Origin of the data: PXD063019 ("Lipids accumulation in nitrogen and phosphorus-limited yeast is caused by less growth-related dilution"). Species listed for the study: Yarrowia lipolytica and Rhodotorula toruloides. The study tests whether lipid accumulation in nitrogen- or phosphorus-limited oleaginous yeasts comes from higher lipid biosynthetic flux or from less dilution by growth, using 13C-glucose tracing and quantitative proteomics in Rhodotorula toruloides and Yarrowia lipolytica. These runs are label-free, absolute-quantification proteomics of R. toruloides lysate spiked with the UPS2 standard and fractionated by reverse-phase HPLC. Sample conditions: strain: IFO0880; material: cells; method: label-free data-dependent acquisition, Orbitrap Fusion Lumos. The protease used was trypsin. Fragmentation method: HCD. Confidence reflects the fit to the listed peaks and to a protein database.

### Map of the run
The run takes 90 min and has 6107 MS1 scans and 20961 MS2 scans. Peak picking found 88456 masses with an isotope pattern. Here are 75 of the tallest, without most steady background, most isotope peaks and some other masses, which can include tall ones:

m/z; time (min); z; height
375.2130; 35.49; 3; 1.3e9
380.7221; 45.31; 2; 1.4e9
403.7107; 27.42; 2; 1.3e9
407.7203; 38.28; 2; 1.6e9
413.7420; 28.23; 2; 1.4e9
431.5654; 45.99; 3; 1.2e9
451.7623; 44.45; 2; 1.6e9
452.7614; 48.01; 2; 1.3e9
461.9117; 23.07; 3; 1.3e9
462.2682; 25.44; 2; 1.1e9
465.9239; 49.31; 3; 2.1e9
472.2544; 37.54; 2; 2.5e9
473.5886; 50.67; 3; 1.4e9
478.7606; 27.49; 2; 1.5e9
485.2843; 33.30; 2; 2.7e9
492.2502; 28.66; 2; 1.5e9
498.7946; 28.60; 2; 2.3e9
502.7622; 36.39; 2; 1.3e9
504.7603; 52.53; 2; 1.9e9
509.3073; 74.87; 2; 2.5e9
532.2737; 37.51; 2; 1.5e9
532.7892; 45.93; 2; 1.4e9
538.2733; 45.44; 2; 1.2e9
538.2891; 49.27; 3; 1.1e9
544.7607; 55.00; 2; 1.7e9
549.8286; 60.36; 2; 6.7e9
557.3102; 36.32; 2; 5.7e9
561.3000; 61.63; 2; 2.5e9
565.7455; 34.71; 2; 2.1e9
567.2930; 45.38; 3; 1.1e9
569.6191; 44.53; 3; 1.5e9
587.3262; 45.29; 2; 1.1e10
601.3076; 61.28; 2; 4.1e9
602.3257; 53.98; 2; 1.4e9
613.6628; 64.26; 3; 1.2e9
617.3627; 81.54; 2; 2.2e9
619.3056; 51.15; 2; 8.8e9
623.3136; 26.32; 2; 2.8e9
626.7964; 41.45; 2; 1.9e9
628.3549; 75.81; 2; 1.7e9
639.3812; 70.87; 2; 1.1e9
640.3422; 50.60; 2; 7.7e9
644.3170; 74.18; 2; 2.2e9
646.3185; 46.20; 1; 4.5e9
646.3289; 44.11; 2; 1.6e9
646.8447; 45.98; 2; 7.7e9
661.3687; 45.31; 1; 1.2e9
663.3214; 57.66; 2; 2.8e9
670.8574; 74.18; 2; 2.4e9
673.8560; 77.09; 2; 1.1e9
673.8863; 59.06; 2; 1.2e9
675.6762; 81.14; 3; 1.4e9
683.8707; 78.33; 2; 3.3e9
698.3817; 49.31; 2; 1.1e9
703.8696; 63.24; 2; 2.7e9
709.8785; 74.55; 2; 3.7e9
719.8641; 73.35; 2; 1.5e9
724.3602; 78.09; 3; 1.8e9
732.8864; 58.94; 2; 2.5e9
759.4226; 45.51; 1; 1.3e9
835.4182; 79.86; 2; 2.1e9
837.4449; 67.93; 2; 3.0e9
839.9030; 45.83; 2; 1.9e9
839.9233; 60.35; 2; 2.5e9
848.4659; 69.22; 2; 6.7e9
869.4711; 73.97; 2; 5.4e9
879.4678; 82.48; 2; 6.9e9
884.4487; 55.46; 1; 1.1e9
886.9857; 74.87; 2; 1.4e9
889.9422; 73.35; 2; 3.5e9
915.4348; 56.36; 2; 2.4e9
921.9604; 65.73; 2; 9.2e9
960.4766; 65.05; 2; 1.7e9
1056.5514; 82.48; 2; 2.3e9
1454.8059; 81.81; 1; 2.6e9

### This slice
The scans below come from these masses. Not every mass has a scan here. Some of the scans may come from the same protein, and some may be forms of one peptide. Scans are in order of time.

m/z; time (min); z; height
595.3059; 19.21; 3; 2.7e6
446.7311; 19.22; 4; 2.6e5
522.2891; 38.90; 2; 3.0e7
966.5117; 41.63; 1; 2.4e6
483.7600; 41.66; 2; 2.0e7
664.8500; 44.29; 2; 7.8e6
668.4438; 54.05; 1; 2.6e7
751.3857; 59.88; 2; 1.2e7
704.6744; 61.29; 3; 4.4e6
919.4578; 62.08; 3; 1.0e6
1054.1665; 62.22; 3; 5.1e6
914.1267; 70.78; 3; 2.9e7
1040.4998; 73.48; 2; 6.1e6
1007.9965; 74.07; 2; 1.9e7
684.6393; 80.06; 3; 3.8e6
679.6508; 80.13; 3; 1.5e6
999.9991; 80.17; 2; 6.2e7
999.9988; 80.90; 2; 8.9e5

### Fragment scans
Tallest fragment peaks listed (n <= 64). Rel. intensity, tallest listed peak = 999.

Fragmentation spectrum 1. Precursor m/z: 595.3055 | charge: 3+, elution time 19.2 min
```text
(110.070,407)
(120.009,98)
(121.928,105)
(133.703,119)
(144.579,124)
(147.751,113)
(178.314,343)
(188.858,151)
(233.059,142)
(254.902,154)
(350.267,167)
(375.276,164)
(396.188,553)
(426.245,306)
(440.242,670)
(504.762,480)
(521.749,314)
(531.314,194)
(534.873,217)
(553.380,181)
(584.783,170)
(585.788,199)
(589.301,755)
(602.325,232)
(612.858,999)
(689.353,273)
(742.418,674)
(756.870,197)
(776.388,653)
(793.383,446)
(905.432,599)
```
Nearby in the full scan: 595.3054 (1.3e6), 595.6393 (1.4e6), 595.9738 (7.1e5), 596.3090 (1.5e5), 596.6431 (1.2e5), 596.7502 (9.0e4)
Peak labels:
| m/z | ion |
|---|---|
| 110.070 | imm. H |
| 440.242 | b9++ |
| 504.762 | b10++ |
| 521.749 | y10++ |
| 589.301 | parent-H2O+++ |
| 602.325 | y6 |
| 689.353 | y7 |
| 742.418 | b8 |
| 756.870 | b16++ |
| 776.388 | y8 |
| 905.432 | y9 |
Suggested sequence: RIISGSGAHESSSSGVPR [strong]

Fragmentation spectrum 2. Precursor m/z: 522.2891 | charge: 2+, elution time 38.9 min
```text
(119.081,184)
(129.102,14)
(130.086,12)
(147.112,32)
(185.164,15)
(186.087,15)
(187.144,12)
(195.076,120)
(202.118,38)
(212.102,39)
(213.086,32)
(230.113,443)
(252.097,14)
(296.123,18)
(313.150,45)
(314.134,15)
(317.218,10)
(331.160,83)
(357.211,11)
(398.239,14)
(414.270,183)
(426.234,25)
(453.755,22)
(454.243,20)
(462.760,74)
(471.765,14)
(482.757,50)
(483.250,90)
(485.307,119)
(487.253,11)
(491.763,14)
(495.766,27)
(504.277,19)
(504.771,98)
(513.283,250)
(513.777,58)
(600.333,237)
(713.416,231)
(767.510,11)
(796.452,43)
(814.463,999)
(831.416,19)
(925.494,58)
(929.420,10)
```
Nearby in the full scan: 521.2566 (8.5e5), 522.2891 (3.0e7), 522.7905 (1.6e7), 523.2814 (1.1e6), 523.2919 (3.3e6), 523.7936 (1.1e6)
Peak labels:
| m/z | ion |
|---|---|
| 129.102 | y1-H2O |
| 130.086 | y1-NH3 |
| 147.112 | y1 |
| 202.118 | a2 |
| 212.102 | b2-H2O |
| 213.086 | b2-NH3 |
| 230.113 | b2 |
| 313.150 | b3-H2O |
| 314.134 | b3-NH3 |
| 317.218 | y3 |
| 331.160 | b3 |
| 357.211 | y7++ |
| 414.270 | y4 |
| 426.234 | b4-H2O |
| 462.760 | y9-H2O++ |
| 471.765 | y9++ |
| 485.307 | y5 |
| 513.283 | parent-H2O++ |
| 513.777 | parent-NH3++ |
| 600.333 | y6 |
| 713.416 | y7 |
| 796.452 | y8-H2O |
| 814.463 | y8 |
| 925.494 | y9-NH3 |
Suggested sequence: TQTIDAPGLK [very strong]

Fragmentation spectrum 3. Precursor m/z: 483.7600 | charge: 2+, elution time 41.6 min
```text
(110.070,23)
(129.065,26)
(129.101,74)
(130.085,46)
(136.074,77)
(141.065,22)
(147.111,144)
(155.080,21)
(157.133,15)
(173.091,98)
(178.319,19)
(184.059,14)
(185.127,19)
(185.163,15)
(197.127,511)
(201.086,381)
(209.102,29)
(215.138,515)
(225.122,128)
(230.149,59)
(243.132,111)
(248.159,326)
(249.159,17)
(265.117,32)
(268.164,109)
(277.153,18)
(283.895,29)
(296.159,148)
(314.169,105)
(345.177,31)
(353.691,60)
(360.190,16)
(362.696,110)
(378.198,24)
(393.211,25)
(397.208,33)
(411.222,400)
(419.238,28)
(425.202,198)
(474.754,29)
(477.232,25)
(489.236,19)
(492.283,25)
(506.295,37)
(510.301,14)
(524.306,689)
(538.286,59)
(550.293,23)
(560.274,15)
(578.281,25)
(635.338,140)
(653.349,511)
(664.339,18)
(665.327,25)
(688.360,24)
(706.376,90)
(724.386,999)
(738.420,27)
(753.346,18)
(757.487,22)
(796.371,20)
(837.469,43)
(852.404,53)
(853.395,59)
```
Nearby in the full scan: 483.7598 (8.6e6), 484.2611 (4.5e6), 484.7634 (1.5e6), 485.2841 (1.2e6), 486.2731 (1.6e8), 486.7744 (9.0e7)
Peak labels:
| m/z | ion |
|---|---|
| 129.101 | y1-H2O |
| 130.085 | y1-NH3 |
| 136.074 | imm. Y |
| 147.111 | y1 |
| 157.133 | internal LA-CO |
| 173.091 | internal AE-CO |
| 185.127 | internal LA |
| 201.086 | internal AE |
| 215.138 | a2 |
| 225.122 | b2-H2O |
| 230.149 | y2-H2O |
| 243.132 | b2 |
| 248.159 | y2 |
| 249.159 | internal LY-CO |
| 265.117 | internal YT |
| 277.153 | internal LY |
| 296.159 | b3-H2O |
| 314.169 | b3 |
| 353.691 | y6-H2O++ |
| 360.190 | internal LYT-H2O |
| 362.696 | y6++ |
| 378.198 | internal LYT |
| 393.211 | y3-H2O |
| 411.222 | y3 |
| 419.238 | y7++ |
| 425.202 | b4-H2O |
| 474.754 | parent-H2O++ |
| 477.232 | internal AELY |
| 506.295 | y4-H2O |
| 524.306 | y4 |
| 538.286 | b5-H2O |
| 635.338 | y5-H2O |
| 653.349 | y5 |
| 706.376 | y6-H2O |
| 724.386 | y6 |
| 837.469 | y7 |
Suggested sequence: ELAELYTK [very strong]

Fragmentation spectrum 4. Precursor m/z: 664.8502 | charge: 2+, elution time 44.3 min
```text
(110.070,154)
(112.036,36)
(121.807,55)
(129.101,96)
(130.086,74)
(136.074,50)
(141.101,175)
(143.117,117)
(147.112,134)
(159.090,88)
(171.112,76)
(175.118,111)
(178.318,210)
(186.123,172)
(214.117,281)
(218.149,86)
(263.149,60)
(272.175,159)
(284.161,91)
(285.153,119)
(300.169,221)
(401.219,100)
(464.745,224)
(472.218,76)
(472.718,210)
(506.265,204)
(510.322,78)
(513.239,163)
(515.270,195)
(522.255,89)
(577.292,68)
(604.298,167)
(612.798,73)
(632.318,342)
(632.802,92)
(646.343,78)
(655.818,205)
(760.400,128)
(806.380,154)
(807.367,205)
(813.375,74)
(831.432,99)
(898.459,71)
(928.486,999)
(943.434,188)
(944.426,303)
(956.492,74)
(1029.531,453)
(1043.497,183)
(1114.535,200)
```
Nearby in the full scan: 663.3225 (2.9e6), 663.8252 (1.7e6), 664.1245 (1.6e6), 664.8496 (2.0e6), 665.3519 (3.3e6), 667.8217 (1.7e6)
Peak labels:
| m/z | ion |
|---|---|
| 159.090 | imm. W |
| 175.118 | y1 |
| 272.175 | a2 |
| 300.169 | b2 |
| 401.219 | b3 |
| 464.745 | y9++ |
| 506.265 | y10-H2O++ |
| 515.270 | y10++ |
| 760.400 | y7 |
| 831.432 | y8 |
| 928.486 | y9 |
| 956.492 | b9 |
| 1029.531 | y10 |
Suggested sequence: IWTPAQTSAPTR [very strong]

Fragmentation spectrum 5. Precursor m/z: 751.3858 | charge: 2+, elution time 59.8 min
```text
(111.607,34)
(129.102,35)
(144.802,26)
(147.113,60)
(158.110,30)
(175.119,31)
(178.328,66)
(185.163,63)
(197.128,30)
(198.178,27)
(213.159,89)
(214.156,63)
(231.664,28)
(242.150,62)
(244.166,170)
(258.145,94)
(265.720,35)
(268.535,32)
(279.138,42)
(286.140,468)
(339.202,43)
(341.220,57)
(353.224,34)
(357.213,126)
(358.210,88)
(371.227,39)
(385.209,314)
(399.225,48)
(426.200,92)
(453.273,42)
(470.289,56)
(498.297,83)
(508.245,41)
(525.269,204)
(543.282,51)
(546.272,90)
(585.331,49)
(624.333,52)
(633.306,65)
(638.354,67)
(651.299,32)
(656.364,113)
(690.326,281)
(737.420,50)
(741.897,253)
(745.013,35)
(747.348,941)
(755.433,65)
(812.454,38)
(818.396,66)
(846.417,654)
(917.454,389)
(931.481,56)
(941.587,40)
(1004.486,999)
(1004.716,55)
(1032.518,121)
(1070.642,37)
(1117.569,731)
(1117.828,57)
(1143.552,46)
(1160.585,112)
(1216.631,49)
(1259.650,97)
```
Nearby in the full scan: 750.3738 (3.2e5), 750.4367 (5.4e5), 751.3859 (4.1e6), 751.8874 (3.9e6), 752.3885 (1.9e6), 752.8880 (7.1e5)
Peak labels:
| m/z | ion |
|---|---|
| 129.102 | y1-H2O |
| 147.113 | y1 |
| 185.163 | internal LV-CO |
| 213.159 | internal LV |
| 244.166 | y2 |
| 258.145 | a3 |
| 286.140 | b3 |
| 357.213 | a4 |
| 358.210 | y3 |
| 385.209 | b4 |
| 498.297 | b5 |
| 546.272 | y5 |
| 585.331 | b6 |
| 633.306 | y6 |
| 638.354 | b7-H2O |
| 656.364 | b7 |
| 690.326 | y7 |
| 737.420 | b8-H2O |
| 747.348 | y8 |
| 755.433 | b8 |
| 812.454 | b9 |
| 846.417 | y9 |
| 917.454 | y10 |
| 1004.486 | y11 |
| 1117.569 | y12 |
| 1216.631 | y13 |
Suggested sequence: GDLVLSAVGGSGMNPK [very strong]

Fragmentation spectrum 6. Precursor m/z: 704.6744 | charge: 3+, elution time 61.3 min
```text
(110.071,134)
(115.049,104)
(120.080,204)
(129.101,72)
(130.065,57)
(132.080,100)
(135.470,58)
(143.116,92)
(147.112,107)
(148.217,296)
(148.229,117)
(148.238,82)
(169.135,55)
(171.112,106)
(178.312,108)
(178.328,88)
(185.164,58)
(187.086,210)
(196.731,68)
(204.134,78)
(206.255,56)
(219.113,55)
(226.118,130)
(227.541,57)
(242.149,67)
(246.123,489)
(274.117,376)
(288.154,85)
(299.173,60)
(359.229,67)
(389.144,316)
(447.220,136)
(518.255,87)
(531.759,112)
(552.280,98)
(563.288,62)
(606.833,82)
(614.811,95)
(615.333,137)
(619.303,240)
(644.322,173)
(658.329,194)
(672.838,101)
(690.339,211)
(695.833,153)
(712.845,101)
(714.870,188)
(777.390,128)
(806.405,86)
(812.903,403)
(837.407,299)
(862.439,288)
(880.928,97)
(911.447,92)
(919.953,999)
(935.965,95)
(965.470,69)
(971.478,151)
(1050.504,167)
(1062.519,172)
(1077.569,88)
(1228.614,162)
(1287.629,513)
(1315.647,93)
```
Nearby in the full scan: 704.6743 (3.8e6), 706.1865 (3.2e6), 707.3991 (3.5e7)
Peak labels:
| m/z | ion |
|---|---|
| 110.071 | imm. H |
| 115.049 | internal GG |
| 120.080 | imm. F |
| 129.101 | y1-H2O |
| 147.112 | y1 |
| 204.134 | y2 |
| 219.113 | internal FA |
| 226.118 | internal PQ |
| 246.123 | a2 |
| 274.117 | b2 |
| 389.144 | b3 |
| 447.220 | y5 |
| 518.255 | y6 |
| 531.759 | y11++ |
| 619.303 | y7 |
| 644.322 | y14++ |
| 690.339 | y8 |
| 712.845 | y15++ |
| 812.903 | y17++ |
| 837.407 | y9 |
| 862.439 | y18++ |
| 911.447 | y19-NH3++ |
| 919.953 | y19++ |
| 965.470 | y10 |
| 1050.504 | b10 |
| 1062.519 | y11 |
| 1287.629 | y14 |
Suggested sequence: SWDVSLHPGAPQFATAGGEGK [very strong]

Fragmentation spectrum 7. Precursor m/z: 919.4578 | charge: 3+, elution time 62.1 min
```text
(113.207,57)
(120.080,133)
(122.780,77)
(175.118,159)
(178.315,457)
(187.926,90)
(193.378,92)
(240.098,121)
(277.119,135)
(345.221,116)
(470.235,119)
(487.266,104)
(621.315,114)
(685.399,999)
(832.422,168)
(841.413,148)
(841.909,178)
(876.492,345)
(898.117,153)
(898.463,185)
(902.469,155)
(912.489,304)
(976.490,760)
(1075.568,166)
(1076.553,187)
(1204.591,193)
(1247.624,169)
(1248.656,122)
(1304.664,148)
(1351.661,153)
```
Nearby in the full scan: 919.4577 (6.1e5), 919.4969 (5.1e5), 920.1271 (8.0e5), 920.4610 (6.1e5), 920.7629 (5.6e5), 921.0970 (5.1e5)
Peak labels:
| m/z | ion |
|---|---|
| 120.080 | imm. F |
| 175.118 | y1 |
| 240.098 | b2-H2O |
| 277.119 | internal FE |
| 345.221 | y3 |
| 621.315 | b5-H2O |
| 685.399 | y7 |
| 832.422 | y8 |
| 841.413 | b15++ |
| 841.909 | b15++ 13C |
| 912.489 | y10-CH4SO |
| 976.490 | y10 |
| 1075.568 | y11 |
| 1204.591 | y12 |
| 1247.624 | b11 |
| 1304.664 | b12 |
| 1351.661 | y13 |
Suggested sequence: EQQPRPPVDTVGTFEVGSM[Oxidation]PTAAGLR [strong]

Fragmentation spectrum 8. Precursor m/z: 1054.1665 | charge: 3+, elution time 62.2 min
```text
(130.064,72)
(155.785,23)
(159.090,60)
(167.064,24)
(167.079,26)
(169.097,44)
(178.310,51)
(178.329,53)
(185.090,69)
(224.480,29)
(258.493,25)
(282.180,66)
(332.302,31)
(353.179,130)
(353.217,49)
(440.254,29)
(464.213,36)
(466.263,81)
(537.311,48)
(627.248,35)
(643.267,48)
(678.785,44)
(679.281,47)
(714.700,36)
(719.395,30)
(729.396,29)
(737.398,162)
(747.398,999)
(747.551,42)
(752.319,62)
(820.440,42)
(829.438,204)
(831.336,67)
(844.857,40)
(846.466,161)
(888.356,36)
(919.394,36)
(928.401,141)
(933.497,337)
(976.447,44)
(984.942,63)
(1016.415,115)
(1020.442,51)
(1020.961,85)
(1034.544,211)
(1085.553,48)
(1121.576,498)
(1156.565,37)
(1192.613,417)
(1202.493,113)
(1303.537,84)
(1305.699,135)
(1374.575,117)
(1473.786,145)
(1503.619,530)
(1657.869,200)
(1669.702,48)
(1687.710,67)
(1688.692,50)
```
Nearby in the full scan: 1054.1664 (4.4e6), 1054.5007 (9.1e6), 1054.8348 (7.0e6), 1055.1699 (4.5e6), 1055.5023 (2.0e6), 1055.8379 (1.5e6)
Peak labels:
| m/z | ion |
|---|---|
| 159.090 | imm. W |
| 167.079 | internal PS-H2O |
| 169.097 | internal PA |
| 185.090 | internal PS |
| 282.180 | internal PAL |
| 353.179 | internal PSPA |
| 353.217 | internal PALA |
| 466.263 | internal PSPAL |
| 627.248 | b7 |
| 643.267 | b14-H2O++ |
| 678.785 | b15-H2O++ |
| 679.281 | b15-NH3++ |
| 737.398 | y15++ |
| 747.398 | y7 |
| 752.319 | b16++ |
| 820.440 | y17-H2O++ |
| 829.438 | y17++ |
| 831.336 | b9 |
| 846.466 | y8 |
| 888.356 | b10 |
| 919.394 | b20-H2O++ |
| 928.401 | b20++ |
| 933.497 | y9 |
| 984.942 | b21++ |
| 1016.415 | b12 |
| 1034.544 | y10 |
| 1121.576 | y11 |
| 1156.565 | y24-H2O++ |
| 1192.613 | y12 |
| 1202.493 | b13 |
| 1303.537 | b14 |
| 1305.699 | y13 |
| 1374.575 | b15 |
| 1473.786 | y15 |
| 1503.619 | b16 |
| 1657.869 | y17 |
| 1669.702 | b18-H2O |
| 1687.710 | b18 |
Suggested sequence: SNSSGGHGFGGAWTAEPSPALASTSVPSTTVSR [very strong]

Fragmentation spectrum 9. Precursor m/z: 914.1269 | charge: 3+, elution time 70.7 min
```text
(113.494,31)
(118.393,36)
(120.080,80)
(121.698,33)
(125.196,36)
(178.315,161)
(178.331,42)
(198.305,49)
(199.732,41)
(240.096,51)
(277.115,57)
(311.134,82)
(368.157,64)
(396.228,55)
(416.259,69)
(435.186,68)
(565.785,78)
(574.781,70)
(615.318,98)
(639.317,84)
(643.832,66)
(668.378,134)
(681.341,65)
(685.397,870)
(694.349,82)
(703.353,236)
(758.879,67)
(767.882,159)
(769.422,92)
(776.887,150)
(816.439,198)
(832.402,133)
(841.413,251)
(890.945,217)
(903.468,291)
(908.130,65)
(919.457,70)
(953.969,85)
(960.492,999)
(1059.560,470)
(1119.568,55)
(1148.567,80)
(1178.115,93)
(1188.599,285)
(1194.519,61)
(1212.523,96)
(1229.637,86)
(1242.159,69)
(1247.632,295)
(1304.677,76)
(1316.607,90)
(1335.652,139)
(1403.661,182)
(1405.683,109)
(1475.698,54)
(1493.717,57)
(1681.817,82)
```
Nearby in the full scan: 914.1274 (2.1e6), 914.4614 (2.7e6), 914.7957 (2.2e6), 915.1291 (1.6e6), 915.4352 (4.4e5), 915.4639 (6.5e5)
Relative to scan 7, this peptide measures about 15.99 Da lighter. The peaks in common include scan 7's b11, b15++ and y7. Shifted by that mass: that scan's y8 to 816.439, y10 to 960.492, y11 to 1059.560, y12 to 1188.599, y13 to 1335.652.
Peak labels:
| m/z | ion |
|---|---|
| 120.080 | imm. F |
| 240.096 | b2-H2O |
| 368.157 | b3-H2O |
| 416.259 | y4 |
| 435.186 | internal GTFE |
| 565.785 | b10-H2O++ |
| 574.781 | b10++ |
| 615.318 | b11-H2O++ |
| 639.317 | b5 |
| 643.832 | b12-H2O++ |
| 668.378 | y7-NH3 |
| 685.397 | y7 |
| 694.349 | b13-H2O++ |
| 703.353 | b13++ |
| 767.882 | b14-H2O++ |
| 776.887 | b14++ |
| 816.439 | y8 |
| 832.402 | b15-H2O++ |
| 841.413 | b15++ |
| 890.945 | b16++ |
| 903.468 | y9 |
| 908.130 | parent-H2O+++ |
| 919.457 | b17++ |
| 953.969 | b18-H2O++ |
| 960.492 | y10 |
| 1059.560 | y11 |
| 1148.567 | b10 |
| 1178.115 | y23++ |
| 1188.599 | y12 |
| 1229.637 | b11-H2O |
| 1247.632 | b11 |
| 1335.652 | y13 |
| 1405.683 | b13 |
| 1493.717 | y15 |
| 1681.817 | b15 |
Suggested sequence: EQQPRPPVDTVGTFEVGSMPTAAGLR [very strong]

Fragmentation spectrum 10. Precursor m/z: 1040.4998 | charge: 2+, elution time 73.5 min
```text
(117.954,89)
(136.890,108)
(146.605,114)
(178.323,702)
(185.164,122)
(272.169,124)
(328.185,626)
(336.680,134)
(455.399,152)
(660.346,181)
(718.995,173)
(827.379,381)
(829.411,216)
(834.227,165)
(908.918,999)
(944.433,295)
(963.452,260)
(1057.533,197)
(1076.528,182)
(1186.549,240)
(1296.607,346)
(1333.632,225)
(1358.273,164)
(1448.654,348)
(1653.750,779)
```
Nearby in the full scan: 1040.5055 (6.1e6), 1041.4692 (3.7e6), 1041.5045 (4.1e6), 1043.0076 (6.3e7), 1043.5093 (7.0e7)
Peak labels:
| m/z | ion |
|---|---|
| 185.164 | a2 |
| 272.169 | y2 |
| 328.185 | b3 |
| 660.346 | y5 |
| 827.379 | y14++ |
| 963.452 | y8 |
| 1076.528 | y9 |
| 1296.607 | y11 |
| 1653.750 | y14 |
Suggested sequence: LVDVPEMGYLSTDQPYPR [strong]

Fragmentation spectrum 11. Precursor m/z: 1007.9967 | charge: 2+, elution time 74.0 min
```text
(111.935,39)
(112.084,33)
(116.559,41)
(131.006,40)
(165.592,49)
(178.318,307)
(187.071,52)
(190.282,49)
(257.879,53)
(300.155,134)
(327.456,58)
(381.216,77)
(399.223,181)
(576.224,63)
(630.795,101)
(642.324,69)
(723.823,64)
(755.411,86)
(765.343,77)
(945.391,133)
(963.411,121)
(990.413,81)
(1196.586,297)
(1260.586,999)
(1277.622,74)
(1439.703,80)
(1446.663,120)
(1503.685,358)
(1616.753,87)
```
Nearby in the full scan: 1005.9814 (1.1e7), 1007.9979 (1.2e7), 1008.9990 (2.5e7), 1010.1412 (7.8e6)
Peak labels:
| m/z | ion |
|---|---|
| 187.071 | b2 |
| 300.155 | b3 |
| 381.216 | b4-H2O |
| 399.223 | b4 |
| 630.795 | y11++ |
| 755.411 | b7 |
| 765.343 | y6 |
| 1196.586 | y11-CH4SO |
| 1260.586 | y11 |
| 1446.663 | y12 |
| 1503.685 | y13 |
Suggested sequence: EGLVIGWPAQQANM[Oxidation]DELK [strong]

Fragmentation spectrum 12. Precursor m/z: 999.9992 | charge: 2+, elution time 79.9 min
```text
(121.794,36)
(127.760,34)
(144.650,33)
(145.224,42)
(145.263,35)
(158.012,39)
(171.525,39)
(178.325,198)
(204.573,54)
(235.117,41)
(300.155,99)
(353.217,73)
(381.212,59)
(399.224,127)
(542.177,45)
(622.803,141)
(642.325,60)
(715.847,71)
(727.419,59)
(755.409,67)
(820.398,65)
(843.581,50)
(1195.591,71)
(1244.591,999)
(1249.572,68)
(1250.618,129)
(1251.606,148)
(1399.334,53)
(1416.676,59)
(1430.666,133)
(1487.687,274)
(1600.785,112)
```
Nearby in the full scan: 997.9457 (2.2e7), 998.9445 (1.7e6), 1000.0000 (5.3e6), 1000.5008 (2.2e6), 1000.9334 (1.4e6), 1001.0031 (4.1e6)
Relative to scan 11, the neutral mass is about 16.00 Da lighter. The peaks in common include scan 11's b3, b4 and b7. Moved by the same mass, divided by the ion's charge: scan 11's y11 to 1244.591, y11++ to 622.803, y12 to 1430.666, y13 to 1487.687.
Peak labels:
| m/z | ion |
|---|---|
| 300.155 | b3 |
| 381.212 | b4-H2O |
| 399.224 | b4 |
| 622.803 | y11++ |
| 715.847 | y12++ |
| 755.409 | b7 |
| 820.398 | y7 |
| 1244.591 | y11 |
| 1430.666 | y12 |
| 1487.687 | y13 |
| 1600.785 | y14 |
Suggested sequence: EGLVIGWPAQQANMDELK [strong]

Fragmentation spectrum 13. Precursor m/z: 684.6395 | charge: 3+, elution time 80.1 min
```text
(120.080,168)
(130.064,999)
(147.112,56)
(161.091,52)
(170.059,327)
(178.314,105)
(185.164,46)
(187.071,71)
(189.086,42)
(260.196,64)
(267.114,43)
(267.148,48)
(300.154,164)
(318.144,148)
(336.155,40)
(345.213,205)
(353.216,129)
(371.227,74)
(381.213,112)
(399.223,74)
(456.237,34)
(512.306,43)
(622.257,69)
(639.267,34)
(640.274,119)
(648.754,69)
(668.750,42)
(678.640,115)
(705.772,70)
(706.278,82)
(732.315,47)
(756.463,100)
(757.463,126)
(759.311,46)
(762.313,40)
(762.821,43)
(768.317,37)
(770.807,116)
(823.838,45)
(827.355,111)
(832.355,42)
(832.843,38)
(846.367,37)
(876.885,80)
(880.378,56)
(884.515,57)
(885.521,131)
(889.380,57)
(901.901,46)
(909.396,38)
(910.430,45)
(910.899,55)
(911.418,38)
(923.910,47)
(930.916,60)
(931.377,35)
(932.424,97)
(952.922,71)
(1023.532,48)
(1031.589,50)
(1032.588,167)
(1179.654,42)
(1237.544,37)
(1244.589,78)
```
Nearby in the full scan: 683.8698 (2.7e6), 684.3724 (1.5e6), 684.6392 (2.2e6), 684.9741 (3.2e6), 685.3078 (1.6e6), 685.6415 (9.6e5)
Peak labels:
| m/z | ion |
|---|---|
| 147.112 | y1 |
| 187.071 | b2 |
| 260.196 | y2 |
| 300.154 | b3 |
| 371.227 | y3-H2O |
| 381.213 | b4-H2O |
| 399.223 | b4 |
| 512.306 | b5 |
| 678.640 | parent-H2O+++ |
| 770.807 | y13++ |
| 827.355 | y14++ |
| 876.885 | y15++ |
| 952.922 | y17-H2O++ |
Suggested sequence: EGLVIGWPAQQANMDELK and an iron(III) ion in place of three protons (+52.911 Da), position not fixed by the fragments [weak]

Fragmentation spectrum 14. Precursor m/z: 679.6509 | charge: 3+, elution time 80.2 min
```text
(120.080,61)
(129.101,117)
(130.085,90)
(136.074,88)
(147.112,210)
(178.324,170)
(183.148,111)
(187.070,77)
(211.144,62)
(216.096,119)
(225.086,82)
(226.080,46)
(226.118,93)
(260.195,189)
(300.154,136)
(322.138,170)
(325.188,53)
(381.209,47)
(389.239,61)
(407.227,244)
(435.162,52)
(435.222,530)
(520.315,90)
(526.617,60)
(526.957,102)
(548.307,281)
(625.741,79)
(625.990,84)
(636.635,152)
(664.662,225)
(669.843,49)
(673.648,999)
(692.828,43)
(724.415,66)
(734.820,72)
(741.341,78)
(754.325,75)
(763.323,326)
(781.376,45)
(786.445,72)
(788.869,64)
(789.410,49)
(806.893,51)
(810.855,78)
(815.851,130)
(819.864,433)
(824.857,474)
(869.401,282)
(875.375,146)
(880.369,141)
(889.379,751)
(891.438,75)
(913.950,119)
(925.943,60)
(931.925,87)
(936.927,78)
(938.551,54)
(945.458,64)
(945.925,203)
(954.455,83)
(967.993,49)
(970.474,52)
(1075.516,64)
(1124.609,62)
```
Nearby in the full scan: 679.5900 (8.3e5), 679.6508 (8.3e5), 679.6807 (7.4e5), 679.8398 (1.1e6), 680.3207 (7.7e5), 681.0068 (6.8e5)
Peak labels:
| m/z | ion |
|---|---|
| 129.101 | y1-H2O |
| 130.085 | y1-NH3 |
| 147.112 | y1 |
| 187.070 | b2 |
| 260.195 | y2 |
| 300.154 | b3 |
| 381.209 | b4-H2O |
| 389.239 | y3 |
| 636.635 | y17+++ |
| 673.648 | parent-H2O+++ |
| 734.820 | y12++ |
| 754.325 | y13-H2O++ |
| 763.323 | y13++ |
| 810.855 | y14-H2O++ |
| 819.864 | y14++ |
| 869.401 | y15++ |
| 925.943 | y16++ |
| 945.458 | y17-H2O++ |
| 945.925 | y17-NH3++ |
| 954.455 | y17++ |
Suggested sequence: EGLVIGWPAQQANMDELK and a calcium ion in place of two protons (+37.947 Da), position not fixed by the fragments [strong]

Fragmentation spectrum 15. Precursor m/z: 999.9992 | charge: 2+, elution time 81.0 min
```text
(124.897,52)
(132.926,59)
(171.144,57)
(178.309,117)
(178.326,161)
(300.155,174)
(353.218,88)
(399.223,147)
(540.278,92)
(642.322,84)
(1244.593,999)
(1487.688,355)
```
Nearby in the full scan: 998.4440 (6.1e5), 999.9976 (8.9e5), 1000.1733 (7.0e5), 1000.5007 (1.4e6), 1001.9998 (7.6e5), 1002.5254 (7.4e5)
Same precursor as scan 12. The peaks in common include scan 12's b3, b4, y11 and y13.
Peak labels:
| m/z | ion |
|---|---|
| 300.155 | b3 |
| 399.223 | b4 |
| 1244.593 | y11 |
| 1487.688 | y13 |
Suggested sequence: EGLVIGWPAQQANMDELK [weak]

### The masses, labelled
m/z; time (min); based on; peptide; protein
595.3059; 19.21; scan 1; RIISGSGAHESSSSGVPR; Putative Ser/Thr protein kinase (A0A0K3C8K2)
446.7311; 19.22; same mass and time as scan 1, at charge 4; RIISGSGAHESSSSGVPR; Putative Ser/Thr protein kinase (A0A0K3C8K2)
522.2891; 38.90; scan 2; TQTIDAPGLK; AMP-dependent synthetase/ligase domain-containing protein (A0A2T0AGK3)
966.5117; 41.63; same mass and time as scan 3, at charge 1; ELAELYTK; AMP-dependent synthetase/ligase domain-containing protein (A0A2T0AGK3)
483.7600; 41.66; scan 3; ELAELYTK; AMP-dependent synthetase/ligase domain-containing protein (A0A2T0AGK3)
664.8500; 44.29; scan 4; IWTPAQTSAPTR; WD40-repeat-containing domain protein (A0A2T0AHJ8)
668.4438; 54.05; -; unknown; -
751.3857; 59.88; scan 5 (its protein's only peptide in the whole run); GDLVLSAVGGSGMNPK; Yeast cell wall synthesis Kre9/Knh1-like N-terminal domain-containing protein (A0A0K3CGY2) (rests on one peptide)
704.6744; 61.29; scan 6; SWDVSLHPGAPQFATAGGEGK; WD40-repeat-containing domain protein (A0A2T0AHJ8)
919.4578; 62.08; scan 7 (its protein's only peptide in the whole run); EQQPRPPVDTVGTFEVGSM[Oxidation]PTAAGLR; Complexed with Cdc5 protein Cwf19 (A0A0K3CQB7) (rests on one peptide)
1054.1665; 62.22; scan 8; SNSSGGHGFGGAWTAEPSPALASTSVPSTTVSR; Putative Ser/Thr protein kinase (A0A0K3C8K2)
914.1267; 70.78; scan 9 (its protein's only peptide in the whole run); EQQPRPPVDTVGTFEVGSMPTAAGLR; Complexed with Cdc5 protein Cwf19 (A0A0K3CQB7) (rests on one peptide)
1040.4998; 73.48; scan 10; LVDVPEMGYLSTDQPYPR; AMP-dependent synthetase/ligase domain-containing protein (A0A2T0AGK3)
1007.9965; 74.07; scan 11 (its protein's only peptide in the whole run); EGLVIGWPAQQANM[Oxidation]DELK; Adenosine 5'-monophosphoramidase HNT1 (A0A511KJW9) (rests on one peptide)
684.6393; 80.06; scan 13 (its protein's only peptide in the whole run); EGLVIGWPAQQANMDELK and an iron(III) ion in place of three protons (+52.911 Da), position not fixed by the fragments (only a guess); Adenosine 5'-monophosphoramidase HNT1 (A0A511KJW9), if the peptide is right (rests on one peptide)
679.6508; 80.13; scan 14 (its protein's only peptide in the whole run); EGLVIGWPAQQANMDELK plus a calcium ion in place of two protons (+37.947 Da), site not determined; Adenosine 5'-monophosphoramidase HNT1 (A0A511KJW9) (rests on one peptide)
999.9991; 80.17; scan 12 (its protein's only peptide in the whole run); EGLVIGWPAQQANMDELK; Adenosine 5'-monophosphoramidase HNT1 (A0A511KJW9) (rests on one peptide)
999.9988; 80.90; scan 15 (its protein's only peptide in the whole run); EGLVIGWPAQQANMDELK (uncertain); Adenosine 5'-monophosphoramidase HNT1 (A0A511KJW9), if the peptide is right (rests on one peptide)

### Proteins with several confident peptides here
- Scans 1 and 8: 2 peptides of Putative Ser/Thr protein kinase (FGENESH: predicted gene_1.661, A0A0K3C8K2). These scans cover residues 843-875 and 902-919 of its 1393 residues.
- Scans 2, 3 and 10: 3 peptides of AMP-dependent synthetase/ligase domain-containing protein (AAT19DRAFT_12555, A0A2T0AGK3). These scans cover residues 393-402, 508-525 and 714-721 of its 730 residues.
- Scans 4 and 6: 2 peptides of WD40-repeat-containing domain protein (AAT19DRAFT_8533, A0A2T0AHJ8). These scans cover residues 67-78 and 132-152 of its 379 residues.